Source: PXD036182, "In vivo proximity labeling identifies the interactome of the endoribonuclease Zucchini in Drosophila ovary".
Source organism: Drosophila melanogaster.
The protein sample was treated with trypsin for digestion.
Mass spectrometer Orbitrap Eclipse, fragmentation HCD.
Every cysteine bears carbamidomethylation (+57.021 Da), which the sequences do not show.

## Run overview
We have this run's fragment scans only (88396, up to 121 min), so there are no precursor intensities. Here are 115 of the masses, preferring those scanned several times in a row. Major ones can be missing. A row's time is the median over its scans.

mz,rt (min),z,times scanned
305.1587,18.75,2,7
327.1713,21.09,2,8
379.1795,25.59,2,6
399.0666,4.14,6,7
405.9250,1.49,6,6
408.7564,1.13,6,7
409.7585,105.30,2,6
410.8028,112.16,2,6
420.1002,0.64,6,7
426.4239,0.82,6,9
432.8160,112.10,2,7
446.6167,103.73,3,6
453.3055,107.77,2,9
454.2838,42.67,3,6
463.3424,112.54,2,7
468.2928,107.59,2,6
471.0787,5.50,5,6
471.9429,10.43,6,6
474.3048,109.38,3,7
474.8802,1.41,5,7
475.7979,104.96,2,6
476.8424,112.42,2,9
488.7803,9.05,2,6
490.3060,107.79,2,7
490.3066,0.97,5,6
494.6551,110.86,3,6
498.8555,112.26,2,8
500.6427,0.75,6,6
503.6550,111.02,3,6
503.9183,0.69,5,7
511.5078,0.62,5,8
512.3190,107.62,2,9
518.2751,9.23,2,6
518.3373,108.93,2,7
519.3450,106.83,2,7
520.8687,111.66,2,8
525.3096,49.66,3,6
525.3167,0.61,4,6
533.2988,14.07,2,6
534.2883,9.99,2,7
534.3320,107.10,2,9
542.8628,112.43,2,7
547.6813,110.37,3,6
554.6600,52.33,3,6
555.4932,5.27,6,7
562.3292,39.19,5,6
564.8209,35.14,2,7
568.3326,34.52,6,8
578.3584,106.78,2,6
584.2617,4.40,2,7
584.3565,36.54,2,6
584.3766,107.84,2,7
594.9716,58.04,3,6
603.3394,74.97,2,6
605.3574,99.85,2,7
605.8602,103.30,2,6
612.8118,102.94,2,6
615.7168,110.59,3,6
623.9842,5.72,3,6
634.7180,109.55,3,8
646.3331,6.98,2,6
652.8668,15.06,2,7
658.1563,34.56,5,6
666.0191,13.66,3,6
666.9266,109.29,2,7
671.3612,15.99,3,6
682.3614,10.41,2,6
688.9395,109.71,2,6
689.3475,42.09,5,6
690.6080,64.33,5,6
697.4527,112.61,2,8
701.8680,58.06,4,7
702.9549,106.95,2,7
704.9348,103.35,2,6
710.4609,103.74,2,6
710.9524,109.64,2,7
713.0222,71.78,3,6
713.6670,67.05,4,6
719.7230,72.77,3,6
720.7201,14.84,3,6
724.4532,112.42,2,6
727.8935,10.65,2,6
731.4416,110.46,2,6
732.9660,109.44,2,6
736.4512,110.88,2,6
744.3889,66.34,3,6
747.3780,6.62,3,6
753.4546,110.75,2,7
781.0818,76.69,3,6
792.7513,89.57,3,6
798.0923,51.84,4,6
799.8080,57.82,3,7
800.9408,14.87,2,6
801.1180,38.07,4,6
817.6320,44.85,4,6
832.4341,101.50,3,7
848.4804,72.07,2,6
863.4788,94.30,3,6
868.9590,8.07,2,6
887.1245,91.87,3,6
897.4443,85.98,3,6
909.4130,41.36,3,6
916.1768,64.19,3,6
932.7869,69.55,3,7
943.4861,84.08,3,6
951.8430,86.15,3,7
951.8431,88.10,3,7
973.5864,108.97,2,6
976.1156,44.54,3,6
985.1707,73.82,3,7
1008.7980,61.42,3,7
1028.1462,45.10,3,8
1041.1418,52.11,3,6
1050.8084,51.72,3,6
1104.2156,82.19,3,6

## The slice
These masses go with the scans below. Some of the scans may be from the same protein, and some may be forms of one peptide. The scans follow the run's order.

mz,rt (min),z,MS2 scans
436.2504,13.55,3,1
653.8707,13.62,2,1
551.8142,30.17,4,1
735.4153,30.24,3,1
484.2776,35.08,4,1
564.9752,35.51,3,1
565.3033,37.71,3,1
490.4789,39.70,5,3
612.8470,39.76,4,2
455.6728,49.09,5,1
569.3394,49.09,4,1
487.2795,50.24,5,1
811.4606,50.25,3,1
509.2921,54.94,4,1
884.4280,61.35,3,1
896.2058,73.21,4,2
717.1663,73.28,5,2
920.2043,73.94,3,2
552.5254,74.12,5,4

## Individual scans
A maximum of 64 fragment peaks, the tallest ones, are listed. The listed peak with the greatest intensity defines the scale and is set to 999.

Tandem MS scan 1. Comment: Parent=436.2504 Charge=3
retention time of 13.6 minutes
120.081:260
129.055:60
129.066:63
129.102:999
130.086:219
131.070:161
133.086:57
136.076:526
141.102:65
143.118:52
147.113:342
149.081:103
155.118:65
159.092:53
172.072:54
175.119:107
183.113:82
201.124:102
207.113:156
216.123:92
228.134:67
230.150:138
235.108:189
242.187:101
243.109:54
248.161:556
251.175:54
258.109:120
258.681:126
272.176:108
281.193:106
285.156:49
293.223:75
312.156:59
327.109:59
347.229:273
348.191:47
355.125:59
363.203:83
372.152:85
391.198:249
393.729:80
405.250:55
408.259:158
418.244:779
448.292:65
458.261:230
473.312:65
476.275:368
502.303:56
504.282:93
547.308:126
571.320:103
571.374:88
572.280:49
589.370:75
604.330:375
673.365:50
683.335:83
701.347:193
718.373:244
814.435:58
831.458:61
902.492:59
Identified fragments: 129.066 is int(GA), 129.102 is y_1-18, 130.086 is y_1-17, 136.076 is imm Y, 147.113 is y_1, 172.072 is int(NG), 183.113 is int(VT-18), 201.124 is int(VT), 207.113 is int(YA-28), 228.134 is int(LN), 230.150 is y_2-18, 235.108 is int(YA), 242.187 is b_2, 243.109 is int(NGA), 248.161 is y_2, 258.109 is int(GAE), 285.156 is int(LNG), 347.229 is y_3, 348.191 is int(YAL), 363.203 is int(KYA), 372.152 is int(NGAE), 405.250 is b_3, 458.261 is y_4-18, 476.275 is y_4, 547.308 is y_5, 589.370 is b_5, 604.330 is y_6, 701.347 is y_7-17, 718.373 is y_7, 902.492 is y_9
Suggested sequence: LKYALNGAEVTK (confident)
Source protein: Small ribosomal subunit protein eS4 (RpS4, P41042)

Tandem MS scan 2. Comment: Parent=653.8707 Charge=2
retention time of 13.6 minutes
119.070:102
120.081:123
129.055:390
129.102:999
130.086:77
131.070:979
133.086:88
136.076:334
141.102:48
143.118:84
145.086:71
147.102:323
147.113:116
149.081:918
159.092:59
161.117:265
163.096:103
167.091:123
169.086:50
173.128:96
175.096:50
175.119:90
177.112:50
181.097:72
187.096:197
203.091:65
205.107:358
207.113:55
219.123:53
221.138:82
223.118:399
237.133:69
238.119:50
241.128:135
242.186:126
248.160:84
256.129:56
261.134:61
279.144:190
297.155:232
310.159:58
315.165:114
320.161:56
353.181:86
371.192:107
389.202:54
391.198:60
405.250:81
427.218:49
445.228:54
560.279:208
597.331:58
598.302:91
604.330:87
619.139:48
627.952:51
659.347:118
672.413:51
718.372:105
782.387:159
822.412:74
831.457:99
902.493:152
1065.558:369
The same neutral mass as scan 1, at another charge and at about the same time. Shared peaks include that scan's b_2, b_3, y_1, y_2, y_6, y_7 and y_9.
Identified fragments: 129.102 is y_1-18, 130.086 is y_1-17, 136.076 is imm Y, 147.113 is y_1, 242.186 is b_2, 248.160 is y_2, 405.250 is b_3, 597.331 is y_11^2, 604.330 is y_6, 718.372 is y_7, 902.493 is y_9, 1065.558 is y_10
Suggested sequence: LKYALNGAEVTK (confident)
Source protein: Small ribosomal subunit protein eS4 (RpS4, P41042)

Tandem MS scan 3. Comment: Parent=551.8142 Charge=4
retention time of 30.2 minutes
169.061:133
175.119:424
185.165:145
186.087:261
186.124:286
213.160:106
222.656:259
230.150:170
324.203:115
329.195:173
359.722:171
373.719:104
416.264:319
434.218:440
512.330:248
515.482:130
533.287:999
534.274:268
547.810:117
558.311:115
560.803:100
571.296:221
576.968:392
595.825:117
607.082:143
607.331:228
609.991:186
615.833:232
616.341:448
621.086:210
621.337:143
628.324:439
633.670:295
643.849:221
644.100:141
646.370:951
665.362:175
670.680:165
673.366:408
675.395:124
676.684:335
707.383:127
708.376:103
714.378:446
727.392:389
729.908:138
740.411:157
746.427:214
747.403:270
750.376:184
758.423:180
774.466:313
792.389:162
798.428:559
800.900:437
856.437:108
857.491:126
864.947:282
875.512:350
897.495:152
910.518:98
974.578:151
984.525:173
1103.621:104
Identified fragments: 175.119 is y_1, 185.165 is int(IV-28), 213.160 is int(IV), 230.150 is int(TK), 329.195 is b_5-18^2, 373.719 is b_6^2, 434.218 is y_3, 512.330 is b_4, 533.287 is y_4, 615.833 is b_11^2, 616.341 is y_11^2, 646.370 is y_5, 665.362 is b_12^2, 673.366 is y_12^2, 675.395 is b_5, 707.383 is b_13-17^2, 729.908 is y_13^2, 746.427 is b_6, 774.466 is y_6, 875.512 is y_7, 974.578 is y_8, 1103.621 is y_9
Suggested sequence: NRLKYALNGAEVTKIVMQR (confident)
Source protein: Small ribosomal subunit protein eS4 (RpS4, P41042)

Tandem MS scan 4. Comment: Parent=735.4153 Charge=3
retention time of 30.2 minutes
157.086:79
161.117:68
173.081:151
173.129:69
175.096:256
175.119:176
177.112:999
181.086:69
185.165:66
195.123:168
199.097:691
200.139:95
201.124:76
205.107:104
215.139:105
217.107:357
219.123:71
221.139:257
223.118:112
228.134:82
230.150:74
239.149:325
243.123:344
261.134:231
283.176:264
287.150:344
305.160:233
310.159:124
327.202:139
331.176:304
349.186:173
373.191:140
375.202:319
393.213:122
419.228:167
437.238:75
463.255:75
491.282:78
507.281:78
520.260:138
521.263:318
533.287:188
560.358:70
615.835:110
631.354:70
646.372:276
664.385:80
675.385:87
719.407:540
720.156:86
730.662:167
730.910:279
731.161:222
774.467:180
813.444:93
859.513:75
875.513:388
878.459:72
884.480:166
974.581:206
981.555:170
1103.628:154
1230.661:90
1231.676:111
The same neutral mass as scan 3, in a different charge state and at about the same time. Shared peaks include that scan's b_11^2, y_1, y_4, y_5, y_6, y_7, y_8 and y_9.
Identified fragments: 175.119 is y_1, 507.281 is b_9-17^2, 533.287 is y_4, 615.835 is b_11^2, 646.372 is y_5, 774.467 is y_6, 859.513 is b_7, 875.513 is y_7, 974.581 is y_8, 1103.628 is y_9, 1230.661 is b_11, 1231.676 is y_11
Suggested sequence: NRLKYALNGAEVTKIVMQR (confident)
Source protein: Small ribosomal subunit protein eS4 (RpS4, P41042)

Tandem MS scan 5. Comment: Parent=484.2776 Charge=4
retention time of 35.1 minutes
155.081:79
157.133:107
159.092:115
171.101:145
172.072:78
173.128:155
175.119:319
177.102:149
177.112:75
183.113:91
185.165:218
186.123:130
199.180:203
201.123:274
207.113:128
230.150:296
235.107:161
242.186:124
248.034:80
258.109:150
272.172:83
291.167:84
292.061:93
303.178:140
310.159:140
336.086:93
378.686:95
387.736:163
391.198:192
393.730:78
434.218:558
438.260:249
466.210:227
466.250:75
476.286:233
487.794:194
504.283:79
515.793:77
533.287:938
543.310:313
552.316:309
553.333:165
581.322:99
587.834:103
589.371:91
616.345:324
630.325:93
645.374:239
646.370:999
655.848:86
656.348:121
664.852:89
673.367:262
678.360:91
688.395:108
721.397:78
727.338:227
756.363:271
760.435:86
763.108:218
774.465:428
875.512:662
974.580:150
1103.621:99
Relative to scan 4, this peptide measures about 270.14 Da lighter. Shared peaks include scan 4's y_1, y_4, y_5, y_6, y_7, y_8 and y_9. Shifted by that mass: that scan's b_7 to 589.371 (b_5 here).
Identified fragments: 172.072 is int(NG), 173.128 is int(VT-28), 175.119 is y_1, 183.113 is int(VT-18), 201.123 is int(VT), 207.113 is int(YA-28), 230.150 is int(TK), 235.107 is int(YA), 242.186 is b_2, 258.109 is int(GAE), 303.178 is y_2, 387.736 is y_6^2, 434.218 is y_3, 438.260 is y_7^2, 476.286 is b_4, 487.794 is y_8^2, 533.287 is y_4, 543.310 is y_9-18^2, 552.316 is y_9^2, 587.834 is y_10^2, 589.371 is b_5, 616.345 is y_11^2, 646.370 is y_5, 664.852 is y_12-17^2, 673.367 is y_12^2, 721.397 is y_13-17^2, 760.435 is b_7, 774.465 is y_6, 875.512 is y_7, 974.580 is y_8, 1103.621 is y_9
Suggested sequence: LKYALNGAEVTKIVMQR (confident)
Source protein: Small ribosomal subunit protein eS4 (RpS4, P41042)

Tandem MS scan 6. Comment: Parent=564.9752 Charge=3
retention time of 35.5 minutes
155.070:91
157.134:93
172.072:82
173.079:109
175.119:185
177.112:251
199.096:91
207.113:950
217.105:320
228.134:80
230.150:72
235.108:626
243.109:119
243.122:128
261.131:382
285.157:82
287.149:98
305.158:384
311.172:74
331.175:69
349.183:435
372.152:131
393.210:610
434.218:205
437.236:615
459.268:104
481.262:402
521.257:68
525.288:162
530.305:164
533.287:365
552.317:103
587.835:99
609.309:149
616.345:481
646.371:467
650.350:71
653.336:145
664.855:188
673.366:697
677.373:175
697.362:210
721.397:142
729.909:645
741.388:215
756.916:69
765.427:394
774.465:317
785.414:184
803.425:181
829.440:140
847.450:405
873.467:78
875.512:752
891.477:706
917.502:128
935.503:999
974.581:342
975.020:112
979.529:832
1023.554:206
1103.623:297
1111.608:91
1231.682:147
Relative to scan 5, the neutral mass is about 241.18 Da lighter. Recurring here: that scan's y_6, y_7, y_8, y_9, y_9^2, y_10^2, y_11^2 and y_12^2. Moved by the same mass: that scan's b_4 to 235.108 (b_2 here).
Identified fragments: 172.072 is int(NG), 175.119 is y_1, 207.113 is a_2, 228.134 is int(LN), 230.150 is int(TK), 235.108 is b_2, 243.109 is int(NGA), 285.157 is int(LNG), 372.152 is int(NGAE), 434.218 is y_3, 533.287 is y_4, 552.317 is y_9^2, 587.835 is y_10^2, 616.345 is y_11^2, 646.371 is y_5, 664.855 is y_12-17^2, 673.366 is y_12^2, 721.397 is y_13-17^2, 729.909 is y_13^2, 756.916 is y_14-17^2, 765.427 is y_14^2, 774.465 is y_6, 875.512 is y_7, 974.581 is y_8, 1103.623 is y_9, 1231.682 is y_11
Suggested sequence: YALNGAEVTKIVMQR (confident)
Source protein: Small ribosomal subunit protein eS4 (RpS4, P41042)

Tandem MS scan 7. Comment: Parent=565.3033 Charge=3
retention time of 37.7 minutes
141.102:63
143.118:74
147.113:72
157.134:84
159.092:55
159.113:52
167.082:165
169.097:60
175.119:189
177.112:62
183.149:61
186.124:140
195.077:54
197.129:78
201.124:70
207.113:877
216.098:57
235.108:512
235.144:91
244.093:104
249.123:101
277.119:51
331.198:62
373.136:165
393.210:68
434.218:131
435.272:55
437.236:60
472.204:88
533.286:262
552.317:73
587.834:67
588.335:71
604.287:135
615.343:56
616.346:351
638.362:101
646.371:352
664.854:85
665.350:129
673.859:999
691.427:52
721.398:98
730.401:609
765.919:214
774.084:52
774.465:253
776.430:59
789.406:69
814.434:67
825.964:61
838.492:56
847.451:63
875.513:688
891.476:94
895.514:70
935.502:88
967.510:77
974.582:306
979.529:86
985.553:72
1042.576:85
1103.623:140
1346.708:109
Relative to scan 6, this peptide measures about 0.98 Da heavier. Shared peaks include that scan's y_5, y_6, y_7, y_8, y_9, y_9^2, y_10^2 and y_11^2. Moved by the same mass, divided by the ion's charge: that scan's y_12^2 to 673.859, y_13^2 to 730.401, y_14^2 to 765.919.
Identified fragments: 175.119 is y_1, 201.124 is int(VT), 207.113 is a_2, 235.108 is b_2, 244.093 is int(N[+0.9840]GA), 373.136 is int(N[+0.9840]GAE), 434.218 is y_3, 533.286 is y_4, 552.317 is y_9^2, 587.834 is y_10^2, 588.335 is y_10^2 13C, 616.346 is y_11^2, 646.371 is y_5, 664.854 is y_12-18^2, 665.350 is y_12-17^2, 673.859 is y_12^2, 721.398 is y_13-18^2, 730.401 is y_13^2, 765.919 is y_14^2, 774.465 is y_6, 847.451 is p^2, 875.513 is y_7, 974.582 is y_8, 1103.623 is y_9, 1346.708 is y_12
Suggested sequence: YALN[+0.9840]GAEVTKIVMQR (confident)
Source protein: Small ribosomal subunit protein eS4 (RpS4, P41042)

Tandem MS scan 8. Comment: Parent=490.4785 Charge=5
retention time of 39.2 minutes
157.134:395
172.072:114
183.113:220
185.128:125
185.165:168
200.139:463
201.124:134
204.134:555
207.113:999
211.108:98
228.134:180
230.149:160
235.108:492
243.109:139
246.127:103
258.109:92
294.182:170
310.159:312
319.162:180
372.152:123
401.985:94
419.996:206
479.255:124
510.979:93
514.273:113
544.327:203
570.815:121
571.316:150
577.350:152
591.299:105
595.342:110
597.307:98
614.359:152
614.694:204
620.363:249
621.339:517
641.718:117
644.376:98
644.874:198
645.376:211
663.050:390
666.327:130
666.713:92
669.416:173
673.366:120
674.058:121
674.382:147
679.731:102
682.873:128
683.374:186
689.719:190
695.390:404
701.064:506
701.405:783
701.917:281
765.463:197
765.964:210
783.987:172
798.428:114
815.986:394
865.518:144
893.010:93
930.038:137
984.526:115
Identified fragments: 157.134 is int(AL-28), 172.072 is int(NG), 183.113 is int(VT-18), 185.128 is int(AL), 200.139 is int(LN-28), 201.124 is int(VT), 204.134 is y_2, 207.113 is a_2, 228.134 is int(LN), 230.149 is int(TK), 235.108 is b_2, 243.109 is int(NGA), 258.109 is int(GAE), 319.162 is y_3, 372.152 is int(NGAE), 544.327 is y_14^3, 577.350 is y_15^3, 595.342 is y_10^2, 620.363 is y_16^3, 644.874 is y_11^2, 645.376 is y_11^2 13C, 663.050 is y_18^3, 701.064 is y_19^3, 701.405 is y_19^3 13C, 765.463 is y_13^2, 765.964 is y_13^2 13C, 783.987 is y_14-64^2, 815.986 is y_14^2, 865.518 is y_15^2, 930.038 is y_16^2
Suggested sequence: YALNGAEVTKIVM[+15.9949]QRLVKVDGK (confident)
Source protein: Small ribosomal subunit protein eS4 (RpS4, P41042)

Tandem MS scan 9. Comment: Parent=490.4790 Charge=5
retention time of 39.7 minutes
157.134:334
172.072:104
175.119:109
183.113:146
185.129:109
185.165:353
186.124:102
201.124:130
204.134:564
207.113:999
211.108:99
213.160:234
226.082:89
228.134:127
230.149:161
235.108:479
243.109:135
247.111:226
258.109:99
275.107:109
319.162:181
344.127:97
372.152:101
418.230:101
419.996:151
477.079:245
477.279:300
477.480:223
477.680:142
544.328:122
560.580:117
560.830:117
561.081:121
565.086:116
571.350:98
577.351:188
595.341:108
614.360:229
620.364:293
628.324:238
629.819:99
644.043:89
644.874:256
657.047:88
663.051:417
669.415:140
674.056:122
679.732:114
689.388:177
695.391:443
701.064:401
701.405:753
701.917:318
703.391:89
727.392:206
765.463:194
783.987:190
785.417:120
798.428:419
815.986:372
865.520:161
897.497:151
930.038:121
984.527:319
The same precursor as scan 8 and at about the same time. Recurring here: that scan's y_14^2, y_14^3, y_15^2, y_15^3, y_16^2, y_16^3, y_18^3 and y_19^3.
Identified fragments: 157.134 is int(AL-28), 172.072 is int(NG), 183.113 is int(VT-18), 185.129 is int(AL), 185.165 is int(IV-28), 186.124 is y_2-18, 201.124 is int(VT), 204.134 is y_2, 207.113 is a_2, 213.160 is int(IV), 228.134 is int(LN), 230.149 is int(TK), 235.108 is b_2, 243.109 is int(NGA), 247.111 is int(VM[+15.9949]), 258.109 is int(GAE), 319.162 is y_3, 372.152 is int(NGAE), 418.230 is y_4, 477.680 is p-64^5, 544.328 is y_14^3, 577.351 is y_15^3, 595.341 is y_10^2, 620.364 is y_16^3, 644.043 is y_17^3, 644.874 is y_11^2, 663.051 is y_18^3, 701.064 is y_19^3, 765.463 is y_13^2, 783.987 is y_14-64^2, 815.986 is y_14^2, 865.520 is y_15^2, 930.038 is y_16^2
Suggested sequence: YALNGAEVTKIVM[+15.9949]QRLVKVDGK (confident)
Source protein: Small ribosomal subunit protein eS4 (RpS4, P41042)

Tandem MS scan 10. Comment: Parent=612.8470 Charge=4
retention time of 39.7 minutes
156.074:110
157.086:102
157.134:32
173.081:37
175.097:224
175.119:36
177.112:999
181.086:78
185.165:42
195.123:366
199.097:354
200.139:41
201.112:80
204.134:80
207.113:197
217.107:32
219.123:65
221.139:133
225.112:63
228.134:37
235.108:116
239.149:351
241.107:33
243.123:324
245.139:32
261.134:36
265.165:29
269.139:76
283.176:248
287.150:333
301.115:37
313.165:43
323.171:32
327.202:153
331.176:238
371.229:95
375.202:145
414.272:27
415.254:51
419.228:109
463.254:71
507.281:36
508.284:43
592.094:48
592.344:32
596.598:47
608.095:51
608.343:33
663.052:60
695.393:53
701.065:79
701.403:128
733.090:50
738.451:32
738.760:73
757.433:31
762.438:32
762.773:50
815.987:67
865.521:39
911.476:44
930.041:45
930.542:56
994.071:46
Same neutral mass as scan 9, at another charge and at about the same time. Recurring here: that scan's b_2, y_2, y_14^2, y_15^2, y_16^2, y_18^3 and y_19^3.
Identified fragments: 204.134 is y_2, 207.113 is a_2, 235.108 is b_2, 371.229 is y_7-17^2, 608.343 is p-18^4, 663.052 is y_18^3, 701.065 is y_19^3, 701.403 is y_19^3 13C, 738.760 is y_20^3, 762.438 is y_21^3, 762.773 is y_21^3 13C, 815.987 is y_14^2, 865.521 is y_15^2, 930.041 is y_16^2, 930.542 is y_16^2 13C, 994.071 is y_18^2
Suggested sequence: YALNGAEVTKIVM[+15.9949]QRLVKVDGK (fairly confident)
Source protein: Small ribosomal subunit protein eS4 (RpS4, P41042)

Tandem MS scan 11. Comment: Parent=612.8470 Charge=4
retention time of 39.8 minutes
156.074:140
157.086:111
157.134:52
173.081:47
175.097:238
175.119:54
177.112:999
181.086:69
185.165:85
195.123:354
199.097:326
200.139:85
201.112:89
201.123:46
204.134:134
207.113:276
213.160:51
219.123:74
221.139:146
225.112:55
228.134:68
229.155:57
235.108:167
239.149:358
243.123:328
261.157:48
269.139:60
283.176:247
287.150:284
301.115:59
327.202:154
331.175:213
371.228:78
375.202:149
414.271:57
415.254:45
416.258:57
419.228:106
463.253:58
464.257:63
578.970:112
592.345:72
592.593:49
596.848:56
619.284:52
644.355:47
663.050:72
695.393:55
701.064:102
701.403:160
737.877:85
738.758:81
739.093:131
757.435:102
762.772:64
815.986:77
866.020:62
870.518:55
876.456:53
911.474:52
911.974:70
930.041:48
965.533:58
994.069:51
The same precursor as scan 10 and at about the same time. Shared peaks include scan 10's b_2, y_2, y_14^2, y_16^2, y_18^2, y_18^3, y_19^3 and y_20^3.
Identified fragments: 204.134 is y_2, 207.113 is a_2, 235.108 is b_2, 371.228 is y_7-17^2, 596.848 is p-64^4, 663.050 is y_18^3, 701.064 is y_19^3, 701.403 is y_19^3 13C, 738.758 is y_20^3, 739.093 is y_20^3 13C, 815.986 is y_14^2, 930.041 is y_16^2, 994.069 is y_18^2
Suggested sequence: YALNGAEVTKIVM[+15.9949]QRLVKVDGK (fairly confident)
Source protein: Small ribosomal subunit protein eS4 (RpS4, P41042)

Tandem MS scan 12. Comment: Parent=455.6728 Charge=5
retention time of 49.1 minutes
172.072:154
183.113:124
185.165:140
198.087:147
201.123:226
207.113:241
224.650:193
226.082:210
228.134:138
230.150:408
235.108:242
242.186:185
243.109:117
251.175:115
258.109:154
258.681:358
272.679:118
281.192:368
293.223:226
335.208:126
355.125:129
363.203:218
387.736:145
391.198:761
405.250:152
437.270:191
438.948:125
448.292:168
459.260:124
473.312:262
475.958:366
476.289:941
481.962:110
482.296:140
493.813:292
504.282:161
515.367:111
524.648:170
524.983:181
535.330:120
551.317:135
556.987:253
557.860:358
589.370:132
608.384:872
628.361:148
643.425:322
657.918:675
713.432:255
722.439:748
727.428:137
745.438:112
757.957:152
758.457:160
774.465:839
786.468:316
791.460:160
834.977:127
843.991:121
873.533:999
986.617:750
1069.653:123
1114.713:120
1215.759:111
Compared with scan 5, this peptide measures about 340.25 Da heavier. Recurring here: that scan's b_2, b_4 and b_5. Moved by the same mass: scan 5's y_1 to 515.367 (y_4 here), y_2 to 643.425 (y_5 here), y_3 to 774.465 (y_6 here), y_4 to 873.533 (y_7 here), y_5 to 986.617 (y_8 here).
Identified fragments: 172.072 is int(NG), 183.113 is int(VT-18), 201.123 is int(VT), 207.113 is int(YA-28), 228.134 is int(LN), 230.150 is int(TK), 235.108 is int(YA), 242.186 is b_2, 243.109 is int(NGA), 258.109 is int(GAE), 363.203 is int(KYA), 387.736 is y_6^2, 405.250 is b_3, 437.270 is y_7^2, 438.948 is y_11^3, 448.292 is a_4, 459.260 is b_4-17, 476.289 is b_4, 481.962 is y_12^3, 482.296 is y_12^3 13C, 493.813 is y_8^2, 515.367 is y_4, 524.648 is y_14^3, 524.983 is y_14^3 13C, 557.860 is y_9^2, 589.370 is b_5, 608.384 is y_10^2, 643.425 is y_5, 657.918 is y_11^2, 713.432 is y_12-18^2, 722.439 is y_12^2, 757.957 is y_13^2, 758.457 is y_13^2 13C, 774.465 is y_6, 786.468 is y_14^2, 834.977 is y_15-17^2, 873.533 is y_7, 986.617 is y_8, 1114.713 is y_9, 1215.759 is y_10
Suggested sequence: LKYALNGAEVTKIVMQRLVK (confident)
Source protein: Small ribosomal subunit protein eS4 (RpS4, P41042)

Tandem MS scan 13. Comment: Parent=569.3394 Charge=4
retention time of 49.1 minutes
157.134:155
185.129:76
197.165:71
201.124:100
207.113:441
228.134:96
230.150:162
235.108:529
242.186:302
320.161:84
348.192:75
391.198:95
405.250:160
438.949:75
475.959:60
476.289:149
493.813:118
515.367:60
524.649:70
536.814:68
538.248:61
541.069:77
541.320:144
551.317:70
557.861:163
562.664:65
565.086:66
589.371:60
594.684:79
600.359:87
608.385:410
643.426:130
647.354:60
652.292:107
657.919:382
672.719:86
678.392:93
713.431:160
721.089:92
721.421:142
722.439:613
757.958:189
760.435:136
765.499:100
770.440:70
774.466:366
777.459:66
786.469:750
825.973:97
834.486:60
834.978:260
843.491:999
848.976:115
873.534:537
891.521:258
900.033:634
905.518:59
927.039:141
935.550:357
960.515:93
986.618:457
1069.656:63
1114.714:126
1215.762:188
Same neutral mass as scan 12, at another charge and at about the same time. The peaks in common include scan 12's y_10, y_10^2, y_11^2, y_11^3, y_12^2, y_13^2, y_14^2 and y_14^3.
Identified fragments: 157.134 is int(AL-28), 185.129 is int(AL), 201.124 is int(VT), 207.113 is int(YA-28), 228.134 is int(LN), 230.150 is int(TK), 235.108 is int(YA), 242.186 is b_2, 348.192 is int(YAL), 405.250 is b_3, 438.949 is y_11^3, 476.289 is b_4, 493.813 is y_8^2, 515.367 is y_4, 524.649 is y_14^3, 541.069 is y_19^4, 541.320 is y_19^4 13C, 557.861 is y_9^2, 562.664 is y_15^3, 565.086 is p-17^4, 589.371 is b_5, 600.359 is y_16^3, 608.385 is y_10^2, 643.426 is y_5, 657.919 is y_11^2, 678.392 is y_18^3, 713.431 is y_12-18^2, 721.089 is y_19^3, 721.421 is y_19^3 13C, 722.439 is y_12^2, 757.958 is y_13^2, 760.435 is b_7, 774.466 is y_6, 777.459 is y_14-18^2, 786.469 is y_14^2, 834.486 is y_15-18^2, 834.978 is y_15-17^2, 843.491 is y_15^2, 873.534 is y_7, 891.521 is y_16-17^2, 900.033 is y_16^2, 927.039 is y_17-17^2, 935.550 is y_17^2, 960.515 is b_9, 986.618 is y_8, 1114.714 is y_9, 1215.762 is y_10
Suggested sequence: LKYALNGAEVTKIVMQRLVK (confident)
Source protein: Small ribosomal subunit protein eS4 (RpS4, P41042)

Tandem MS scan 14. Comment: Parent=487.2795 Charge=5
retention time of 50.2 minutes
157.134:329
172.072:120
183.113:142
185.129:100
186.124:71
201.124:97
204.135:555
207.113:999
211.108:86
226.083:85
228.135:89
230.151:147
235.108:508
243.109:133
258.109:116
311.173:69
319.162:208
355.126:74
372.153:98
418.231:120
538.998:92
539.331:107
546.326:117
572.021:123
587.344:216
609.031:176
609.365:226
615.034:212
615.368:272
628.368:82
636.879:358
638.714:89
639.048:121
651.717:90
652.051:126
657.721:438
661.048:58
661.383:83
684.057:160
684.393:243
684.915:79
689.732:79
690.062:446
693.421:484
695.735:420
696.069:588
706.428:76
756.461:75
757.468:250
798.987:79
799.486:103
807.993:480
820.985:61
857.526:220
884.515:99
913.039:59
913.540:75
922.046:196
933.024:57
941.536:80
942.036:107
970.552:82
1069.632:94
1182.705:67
Relative to scan 8, the neutral mass is about 15.99 Da lighter. Shared peaks include that scan's b_2, y_2 and y_3. Shifted by that mass, divided by the ion's charge: that scan's y_10^2 to 587.344, y_11^2 to 636.879, y_13^2 to 757.468, y_14^2 to 807.993, y_14^3 to 538.998.
Identified fragments: 157.134 is int(AL-28), 172.072 is int(NG), 183.113 is int(VT-18), 185.129 is int(AL), 186.124 is y_2-18, 201.124 is int(VT), 204.135 is y_2, 207.113 is a_2, 228.135 is int(LN), 230.151 is int(TK), 235.108 is b_2, 243.109 is int(NGA), 258.109 is int(GAE), 319.162 is y_3, 372.153 is int(NGAE), 418.231 is y_4, 538.998 is y_14^3, 539.331 is y_14^3 13C, 546.326 is y_5, 572.021 is y_15^3, 587.344 is y_10^2, 615.034 is y_16^3, 615.368 is y_16^3 13C, 628.368 is y_6-17, 636.879 is y_11^2, 638.714 is y_17^3, 639.048 is y_17^3 13C, 657.721 is y_18^3, 693.421 is y_12^2, 695.735 is y_19^3, 696.069 is y_19^3 13C, 757.468 is y_13^2, 798.987 is y_14-18^2, 799.486 is y_14-17^2, 807.993 is y_14^2, 857.526 is y_15^2, 913.039 is y_16-18^2, 913.540 is y_16-17^2, 922.046 is y_16^2
Suggested sequence: YALNGAEVTKIVMQRLVKVDGK (confident)
Source protein: Small ribosomal subunit protein eS4 (RpS4, P41042)

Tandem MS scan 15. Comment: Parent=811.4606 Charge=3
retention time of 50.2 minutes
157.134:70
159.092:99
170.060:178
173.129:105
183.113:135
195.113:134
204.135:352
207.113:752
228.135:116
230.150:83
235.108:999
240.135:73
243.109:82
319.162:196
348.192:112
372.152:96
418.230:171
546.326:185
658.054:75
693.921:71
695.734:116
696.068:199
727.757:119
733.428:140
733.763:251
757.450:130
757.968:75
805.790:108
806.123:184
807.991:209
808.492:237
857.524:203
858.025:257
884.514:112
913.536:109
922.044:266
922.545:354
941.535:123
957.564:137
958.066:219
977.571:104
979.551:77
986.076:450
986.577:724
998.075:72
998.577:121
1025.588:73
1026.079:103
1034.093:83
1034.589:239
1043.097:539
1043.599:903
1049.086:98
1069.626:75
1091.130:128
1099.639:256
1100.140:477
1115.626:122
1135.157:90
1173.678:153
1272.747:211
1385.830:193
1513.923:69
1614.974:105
The same neutral mass as scan 14, at another charge and at about the same time. The peaks in common include that scan's y_2, y_3, y_4, y_5, y_14^2, y_15^2, y_16^2 and y_19^3.
Identified fragments: 204.135 is y_2, 207.113 is a_2, 228.135 is int(LN), 230.150 is int(TK), 235.108 is b_2, 243.109 is int(NGA), 319.162 is y_3, 348.192 is b_3, 372.152 is int(NGAE), 418.230 is y_4, 546.326 is y_5, 695.734 is y_19^3, 696.068 is y_19^3 13C, 733.428 is y_20^3, 733.763 is y_20^3 13C, 805.790 is p-17^3, 806.123 is p-17^3 13C, 807.991 is y_14^2, 808.492 is y_14^2 13C, 857.524 is y_15^2, 858.025 is y_15^2 13C, 913.536 is y_16-17^2, 922.044 is y_16^2, 922.545 is y_16^2 13C, 957.564 is y_17^2, 958.066 is y_17^2 13C, 977.571 is y_18-17^2, 986.076 is y_18^2, 986.577 is y_18^2 13C, 1034.093 is y_19-18^2, 1034.589 is y_19-17^2, 1043.097 is y_19^2, 1043.599 is y_19^2 13C, 1091.130 is y_20-17^2, 1099.639 is y_20^2, 1100.140 is y_20^2 13C, 1135.157 is y_21^2, 1173.678 is y_10, 1272.747 is y_11, 1385.830 is y_12, 1513.923 is y_13, 1614.974 is y_14
Suggested sequence: YALNGAEVTKIVMQRLVKVDGK (confident)
Source protein: Small ribosomal subunit protein eS4 (RpS4, P41042)

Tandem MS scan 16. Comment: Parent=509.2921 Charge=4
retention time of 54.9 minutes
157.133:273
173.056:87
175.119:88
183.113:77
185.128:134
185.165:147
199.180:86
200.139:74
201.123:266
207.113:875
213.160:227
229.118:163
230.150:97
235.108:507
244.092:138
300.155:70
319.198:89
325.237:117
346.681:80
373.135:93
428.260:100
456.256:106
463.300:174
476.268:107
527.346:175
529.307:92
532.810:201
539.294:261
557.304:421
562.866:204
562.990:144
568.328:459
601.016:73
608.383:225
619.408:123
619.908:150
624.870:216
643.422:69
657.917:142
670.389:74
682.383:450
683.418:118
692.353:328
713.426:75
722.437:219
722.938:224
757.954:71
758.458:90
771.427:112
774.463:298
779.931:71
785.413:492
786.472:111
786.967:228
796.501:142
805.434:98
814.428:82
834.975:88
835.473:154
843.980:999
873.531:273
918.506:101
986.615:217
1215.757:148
Compared with scan 7, the neutral mass is about 340.25 Da heavier. Shared peaks include scan 7's b_2. Moved by the same mass, divided by the ion's charge: that scan's y_3 to 774.463 (y_6 here), y_4 to 873.531 (y_7 here), y_5 to 986.615 (y_8 here), y_7 to 1215.757 (y_10 here), y_9^2 to 722.437 (y_12^2 here).
Identified fragments: 207.113 is a_2, 235.108 is b_2, 244.092 is int(N[+0.9840]GA), 300.155 is int(ALN[+0.9840]), 373.135 is int(N[+0.9840]GAE), 562.990 is y_15^3, 608.383 is y_10^2, 643.422 is y_5, 657.917 is y_11^2, 713.426 is y_12-18^2, 722.437 is y_12^2, 722.938 is y_12^2 13C, 757.954 is y_13^2, 758.458 is y_13^2 13C, 774.463 is y_6, 786.472 is y_14^2, 834.975 is y_15-18^2, 835.473 is y_15-17^2, 843.980 is y_15^2, 873.531 is y_7, 986.615 is y_8, 1215.757 is y_10
Suggested sequence: YALN[+0.9840]GAEVTKIVMQRLVK (fairly confident)
Source protein: Small ribosomal subunit protein eS4 (RpS4, P41042)

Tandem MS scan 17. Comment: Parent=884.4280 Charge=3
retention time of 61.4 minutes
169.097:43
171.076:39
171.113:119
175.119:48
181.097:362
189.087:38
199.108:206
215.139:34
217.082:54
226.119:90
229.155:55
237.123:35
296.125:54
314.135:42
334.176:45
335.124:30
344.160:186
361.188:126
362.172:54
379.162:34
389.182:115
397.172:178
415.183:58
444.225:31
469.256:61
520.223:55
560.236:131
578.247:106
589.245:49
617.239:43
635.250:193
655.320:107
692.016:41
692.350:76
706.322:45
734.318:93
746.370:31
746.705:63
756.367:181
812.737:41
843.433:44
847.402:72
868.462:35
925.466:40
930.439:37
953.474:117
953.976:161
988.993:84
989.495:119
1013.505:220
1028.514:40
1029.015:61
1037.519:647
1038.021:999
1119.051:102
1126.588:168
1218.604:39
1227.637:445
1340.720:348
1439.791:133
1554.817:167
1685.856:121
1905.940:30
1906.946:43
Identified fragments: 169.097 is int(PA), 171.113 is int(PT-28), 175.119 is y_1, 181.097 is int(PT-18), 189.087 is a_2, 199.108 is int(PT), 215.139 is int(IT), 217.082 is b_2, 226.119 is int(PAG), 296.125 is b_3-18, 314.135 is b_3, 344.160 is int(PTY-18), 362.172 is int(PTY), 389.182 is int(YPAG), 397.172 is b_4-18, 415.183 is b_4, 469.256 is y_3, 520.223 is int(PAGYM), 560.236 is b_5-18, 578.247 is b_5, 635.250 is int(PAGYMD), 655.320 is y_5, 756.367 is y_6, 843.433 is y_14^2, 953.474 is y_16^2, 953.976 is y_16^2 13C, 988.993 is y_17^2, 989.495 is y_17^2 13C, 1013.505 is y_8, 1028.514 is y_18-18^2, 1029.015 is y_18-17^2, 1037.519 is y_18^2, 1038.021 is y_18^2 13C, 1119.051 is y_19^2, 1126.588 is y_9, 1227.637 is y_10, 1340.720 is y_11, 1439.791 is y_12, 1554.817 is y_13, 1685.856 is y_14, 1905.940 is y_16, 1906.946 is y_16 13C
Suggested sequence: TDPTYPAGYMDVITLEKTGEFFR (confident)
Source protein: Small ribosomal subunit protein eS4 (RpS4, P41042)

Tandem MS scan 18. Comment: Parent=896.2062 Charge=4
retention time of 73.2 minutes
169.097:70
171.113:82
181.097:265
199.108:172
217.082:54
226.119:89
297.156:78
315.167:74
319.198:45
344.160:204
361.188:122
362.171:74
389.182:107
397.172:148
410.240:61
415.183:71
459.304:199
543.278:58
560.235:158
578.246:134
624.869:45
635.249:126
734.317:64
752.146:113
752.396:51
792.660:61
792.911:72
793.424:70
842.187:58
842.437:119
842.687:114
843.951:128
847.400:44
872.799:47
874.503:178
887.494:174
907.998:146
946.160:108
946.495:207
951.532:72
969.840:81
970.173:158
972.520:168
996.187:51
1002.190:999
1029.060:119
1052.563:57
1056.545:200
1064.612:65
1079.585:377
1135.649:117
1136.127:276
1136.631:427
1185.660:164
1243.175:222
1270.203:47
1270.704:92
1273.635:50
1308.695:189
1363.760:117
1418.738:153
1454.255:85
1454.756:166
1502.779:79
Against scan 17, the neutral mass is about 930.53 Da heavier. Recurring here: scan 17's b_2, b_4 and b_5. Shifted by that mass, divided by the ion's charge: that scan's y_14^2 to 1308.695 (y_22^2 here), y_16^2 to 1418.738 (y_24^2 here), y_17^2 to 1454.255 (y_25^2 here), y_18^2 to 1502.779 (y_26^2 here).
Identified fragments: 169.097 is int(PA), 171.113 is int(PT-28), 181.097 is int(PT-18), 199.108 is int(PT), 217.082 is b_2, 226.119 is int(PAG), 344.160 is int(PTY-18), 362.171 is int(PTY), 389.182 is int(YPAG), 397.172 is b_4-18, 415.183 is b_4, 459.304 is y_4, 560.235 is b_5-18, 578.246 is b_5, 635.249 is int(PAGYMD), 793.424 is y_13^2, 842.187 is y_29^4, 842.437 is y_29^4 13C, 842.687 is y_29^4 13C2, 843.951 is y_14^2, 872.799 is y_22^3, 907.998 is y_15^2, 946.160 is y_24^3, 946.495 is y_24^3 13C, 969.840 is y_25^3, 970.173 is y_25^3 13C, 972.520 is y_16^2, 1002.190 is y_26^3, 1029.060 is y_17^2, 1056.545 is y_27^3, 1079.585 is y_18^2, 1136.127 is y_19^2, 1136.631 is y_19^2 13C, 1185.660 is y_20^2, 1243.175 is y_21^2, 1308.695 is y_22^2, 1418.738 is y_24^2, 1454.255 is y_25^2, 1454.756 is y_25^2 13C, 1502.779 is y_26^2
Suggested sequence: TDPTYPAGYMDVITLEKTGEFFRLVYDVKGR (confident)
Source protein: Small ribosomal subunit protein eS4 (RpS4, P41042)

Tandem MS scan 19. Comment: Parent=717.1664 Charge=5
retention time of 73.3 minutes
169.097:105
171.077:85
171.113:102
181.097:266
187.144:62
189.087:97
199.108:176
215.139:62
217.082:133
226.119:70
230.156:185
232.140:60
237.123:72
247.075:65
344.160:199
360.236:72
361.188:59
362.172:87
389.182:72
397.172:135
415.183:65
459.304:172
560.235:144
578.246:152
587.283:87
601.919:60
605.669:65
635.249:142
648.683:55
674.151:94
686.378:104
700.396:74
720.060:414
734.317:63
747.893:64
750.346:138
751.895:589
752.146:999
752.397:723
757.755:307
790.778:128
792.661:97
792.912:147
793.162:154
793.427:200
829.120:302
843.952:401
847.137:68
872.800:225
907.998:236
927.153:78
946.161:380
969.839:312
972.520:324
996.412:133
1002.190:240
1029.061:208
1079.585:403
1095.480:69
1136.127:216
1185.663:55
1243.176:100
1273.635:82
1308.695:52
Same neutral mass as scan 18, in a different charge state and at about the same time. The peaks in common include that scan's y_19^2, y_20^2, y_21^2, y_22^2, y_22^3, y_24^3, y_25^3 and y_26^3.
Identified fragments: 169.097 is int(PA), 171.113 is int(PT-28), 181.097 is int(PT-18), 187.144 is int(IT-28), 189.087 is a_2, 199.108 is int(PT), 215.139 is int(IT), 217.082 is b_2, 226.119 is int(PAG), 230.156 is y_4^2, 232.140 is y_2, 247.075 is int(MD), 344.160 is int(PTY-18), 360.236 is y_3, 362.172 is int(PTY), 389.182 is int(YPAG), 397.172 is b_4-18, 415.183 is b_4, 459.304 is y_4, 560.235 is b_5-18, 578.246 is b_5, 587.283 is int(PTYPAG), 605.669 is y_15^3, 635.249 is int(PAGYMD), 648.683 is y_16^3, 686.378 is y_17^3, 700.396 is y_11^2, 720.060 is y_18^3, 757.755 is y_19^3, 790.778 is y_20^3, 793.427 is y_13^2, 829.120 is y_21^3, 843.952 is y_14^2, 872.800 is y_22^3, 907.998 is y_15^2, 927.153 is y_23^3, 946.161 is y_24^3, 969.839 is y_25^3, 972.520 is y_16^2, 1002.190 is y_26^3, 1029.061 is y_17^2, 1079.585 is y_18^2, 1136.127 is y_19^2, 1185.663 is y_20^2, 1243.176 is y_21^2, 1308.695 is y_22^2
Suggested sequence: TDPTYPAGYMDVITLEKTGEFFRLVYDVKGR (confident)
Source protein: Small ribosomal subunit protein eS4 (RpS4, P41042)

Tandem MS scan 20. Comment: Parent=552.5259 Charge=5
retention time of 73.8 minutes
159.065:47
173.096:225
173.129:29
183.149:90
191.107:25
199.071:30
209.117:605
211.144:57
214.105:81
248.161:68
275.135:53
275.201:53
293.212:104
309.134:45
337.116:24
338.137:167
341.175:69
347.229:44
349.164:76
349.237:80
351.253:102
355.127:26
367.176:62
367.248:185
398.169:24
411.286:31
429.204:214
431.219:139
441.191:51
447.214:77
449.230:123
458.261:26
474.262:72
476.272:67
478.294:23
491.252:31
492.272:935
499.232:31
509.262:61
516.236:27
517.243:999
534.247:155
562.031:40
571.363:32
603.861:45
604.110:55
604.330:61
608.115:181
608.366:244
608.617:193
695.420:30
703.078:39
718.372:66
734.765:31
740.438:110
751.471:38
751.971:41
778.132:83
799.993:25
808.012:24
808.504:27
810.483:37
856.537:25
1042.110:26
Relative to scan 1, the neutral mass is about 1451.86 Da heavier. The peaks in common include scan 1's y_2, y_3, y_4, y_6 and y_7.
Identified fragments: 199.071 is b_2-18, 248.161 is y_2, 347.229 is y_3, 458.261 is y_4-18, 476.272 is y_4, 604.330 is y_6, 718.372 is y_7, 740.438 is y_19^3, 778.132 is y_20^3, 810.483 is y_21^3
Suggested sequence: ESLPLLIFLRNRLKYALNGAEVTK (fairly confident)
Source protein: Small ribosomal subunit protein eS4 (RpS4, P41042)

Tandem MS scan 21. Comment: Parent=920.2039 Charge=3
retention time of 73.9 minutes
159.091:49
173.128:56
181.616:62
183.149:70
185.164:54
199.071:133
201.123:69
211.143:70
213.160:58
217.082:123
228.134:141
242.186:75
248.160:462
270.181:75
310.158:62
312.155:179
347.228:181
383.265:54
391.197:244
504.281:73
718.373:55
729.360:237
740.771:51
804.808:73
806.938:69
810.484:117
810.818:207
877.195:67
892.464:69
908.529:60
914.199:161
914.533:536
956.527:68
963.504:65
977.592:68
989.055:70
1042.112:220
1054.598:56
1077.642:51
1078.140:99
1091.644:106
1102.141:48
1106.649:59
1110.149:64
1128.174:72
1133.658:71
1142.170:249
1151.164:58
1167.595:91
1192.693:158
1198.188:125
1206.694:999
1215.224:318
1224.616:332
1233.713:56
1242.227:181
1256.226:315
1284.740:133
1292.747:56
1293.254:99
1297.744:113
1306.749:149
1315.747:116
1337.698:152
The same neutral mass as scan 20, at another charge and at about the same time. The peaks in common include that scan's y_2, y_3, y_7 and y_21^3.
Identified fragments: 173.128 is int(SL-28), 183.149 is int(LP-28), 199.071 is b_2-18, 201.123 is int(SL), 211.143 is int(LP), 217.082 is b_2, 242.186 is int(LK), 248.160 is y_2, 312.155 is b_3-18, 347.228 is y_3, 718.373 is y_7, 810.484 is y_21^3, 810.818 is y_21^3 13C, 877.195 is y_23^3, 914.199 is p-18^3, 914.533 is p-17^3, 1078.140 is b_18^2, 1106.649 is b_19^2, 1110.149 is y_19^2, 1133.658 is b_20-17^2, 1142.170 is b_20^2, 1198.188 is b_21-17^2, 1206.694 is b_21^2, 1215.224 is y_21^2, 1256.226 is b_22^2, 1297.744 is b_23-18^2
Suggested sequence: ESLPLLIFLRNRLKYALNGAEVTK (fairly confident)
Source protein: Small ribosomal subunit protein eS4 (RpS4, P41042)
Likely also present: INYLIGGFAAGGVFGAWK [z=2] - 228.134 is b_2, 391.197 is b_3, 504.281 is b_4, 892.464 is y_9, 963.504 is y_10, 1167.595 is y_12, 1224.616 is y_13, 1337.698 is y_14

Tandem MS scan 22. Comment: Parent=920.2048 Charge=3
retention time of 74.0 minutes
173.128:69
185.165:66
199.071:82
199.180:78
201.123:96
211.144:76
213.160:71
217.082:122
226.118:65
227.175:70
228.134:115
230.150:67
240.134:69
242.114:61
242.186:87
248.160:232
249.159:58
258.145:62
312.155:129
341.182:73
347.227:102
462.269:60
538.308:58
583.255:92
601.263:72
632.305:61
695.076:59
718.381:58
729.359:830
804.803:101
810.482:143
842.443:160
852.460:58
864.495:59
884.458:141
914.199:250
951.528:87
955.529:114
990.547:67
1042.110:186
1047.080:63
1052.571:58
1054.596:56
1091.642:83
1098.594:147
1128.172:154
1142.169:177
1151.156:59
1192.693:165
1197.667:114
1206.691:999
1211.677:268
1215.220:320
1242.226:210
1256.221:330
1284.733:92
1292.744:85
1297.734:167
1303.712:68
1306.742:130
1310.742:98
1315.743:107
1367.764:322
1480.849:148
The same neutral mass as scan 20, at another charge and at about the same time. Recurring here: scan 20's y_2, y_3, y_7 and y_21^3.
Identified fragments: 199.071 is b_2-18, 217.082 is b_2, 230.150 is y_2-18, 248.160 is y_2, 312.155 is b_3-18, 347.227 is y_3, 718.381 is y_7, 810.482 is y_21^3, 914.199 is p-18^3, 1142.169 is b_20^2, 1206.691 is b_21^2, 1215.220 is y_21^2, 1256.221 is b_22^2, 1297.734 is b_23-18^2, 1306.742 is y_12
Suggested sequence: ESLPLLIFLRNRLKYALNGAEVTK (fairly confident)
Source protein: Small ribosomal subunit protein eS4 (RpS4, P41042)
Likely also present: YLGKVSGFVTAGSSVFTVILPPCLDK [z=3] - 462.269 is b_4, 632.305 is y_5, 729.359 is y_6, 842.443 is y_7, 852.460 is b_8, 951.528 is b_9, 955.529 is y_8, 1052.571 is b_10, 1054.596 is y_9

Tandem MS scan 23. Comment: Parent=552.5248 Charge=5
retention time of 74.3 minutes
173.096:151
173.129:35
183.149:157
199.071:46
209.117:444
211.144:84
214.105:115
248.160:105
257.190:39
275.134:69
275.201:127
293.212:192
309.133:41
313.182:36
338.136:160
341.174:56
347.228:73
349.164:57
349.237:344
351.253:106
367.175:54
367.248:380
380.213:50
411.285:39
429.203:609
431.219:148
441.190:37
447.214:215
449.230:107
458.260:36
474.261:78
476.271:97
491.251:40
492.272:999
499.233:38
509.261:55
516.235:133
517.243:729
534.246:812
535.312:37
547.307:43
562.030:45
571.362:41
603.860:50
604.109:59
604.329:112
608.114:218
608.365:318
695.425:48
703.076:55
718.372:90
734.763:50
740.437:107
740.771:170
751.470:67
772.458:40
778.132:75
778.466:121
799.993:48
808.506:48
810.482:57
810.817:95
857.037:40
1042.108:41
The same neutral mass as scan 21, in a different charge state and at about the same time. Shared peaks include that scan's y_2, y_3, y_7 and y_21^3.
Identified fragments: 199.071 is b_2-18, 248.160 is y_2, 347.228 is y_3, 458.260 is y_4-18, 476.271 is y_4, 547.307 is y_5, 604.329 is y_6, 718.372 is y_7, 740.437 is y_19^3, 740.771 is y_19^3 13C, 778.132 is y_20^3, 778.466 is y_20^3 13C, 810.482 is y_21^3, 810.817 is y_21^3 13C
Suggested sequence: ESLPLLIFLRNRLKYALNGAEVTK (fairly confident)
Source protein: Small ribosomal subunit protein eS4 (RpS4, P41042)

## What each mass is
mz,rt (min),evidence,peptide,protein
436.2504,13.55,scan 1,LKYALNGAEVTK,RpS4
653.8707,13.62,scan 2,LKYALNGAEVTK,RpS4
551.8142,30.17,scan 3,NRLKYALNGAEVTKIVMQR,RpS4
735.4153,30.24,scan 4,NRLKYALNGAEVTKIVMQR,RpS4
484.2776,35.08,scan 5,LKYALNGAEVTKIVMQR,RpS4
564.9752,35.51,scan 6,YALNGAEVTKIVMQR,RpS4
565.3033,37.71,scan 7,YALN[+0.9840]GAEVTKIVMQR,RpS4
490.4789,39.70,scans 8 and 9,YALNGAEVTKIVM[+15.9949]QRLVKVDGK,RpS4
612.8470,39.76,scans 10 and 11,YALNGAEVTKIVM[+15.9949]QRLVKVDGK,RpS4
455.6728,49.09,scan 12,LKYALNGAEVTKIVMQRLVK,RpS4
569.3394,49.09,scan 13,LKYALNGAEVTKIVMQRLVK,RpS4
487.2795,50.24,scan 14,YALNGAEVTKIVMQRLVKVDGK,RpS4
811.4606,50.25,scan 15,YALNGAEVTKIVMQRLVKVDGK,RpS4
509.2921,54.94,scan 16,YALN[+0.9840]GAEVTKIVMQRLVK,RpS4
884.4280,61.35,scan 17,TDPTYPAGYMDVITLEKTGEFFR,RpS4
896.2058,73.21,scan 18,TDPTYPAGYMDVITLEKTGEFFRLVYDVKGR,RpS4
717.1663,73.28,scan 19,TDPTYPAGYMDVITLEKTGEFFRLVYDVKGR,RpS4
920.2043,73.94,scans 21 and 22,ESLPLLIFLRNRLKYALNGAEVTK,RpS4
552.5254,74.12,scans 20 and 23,ESLPLLIFLRNRLKYALNGAEVTK,RpS4

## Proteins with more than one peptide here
- Scans 1, 2, 3, 4, 5, 6, 7, 8, 9, 10, 11, 12, 13, 14, 15, 16, 17, 18, 19, 20, 21, 22 and 23: 10 peptides of Small ribosomal subunit protein eS4 (RpS4, P41042). These scans cover residues 40-75 and 78-108 of its 261 residues.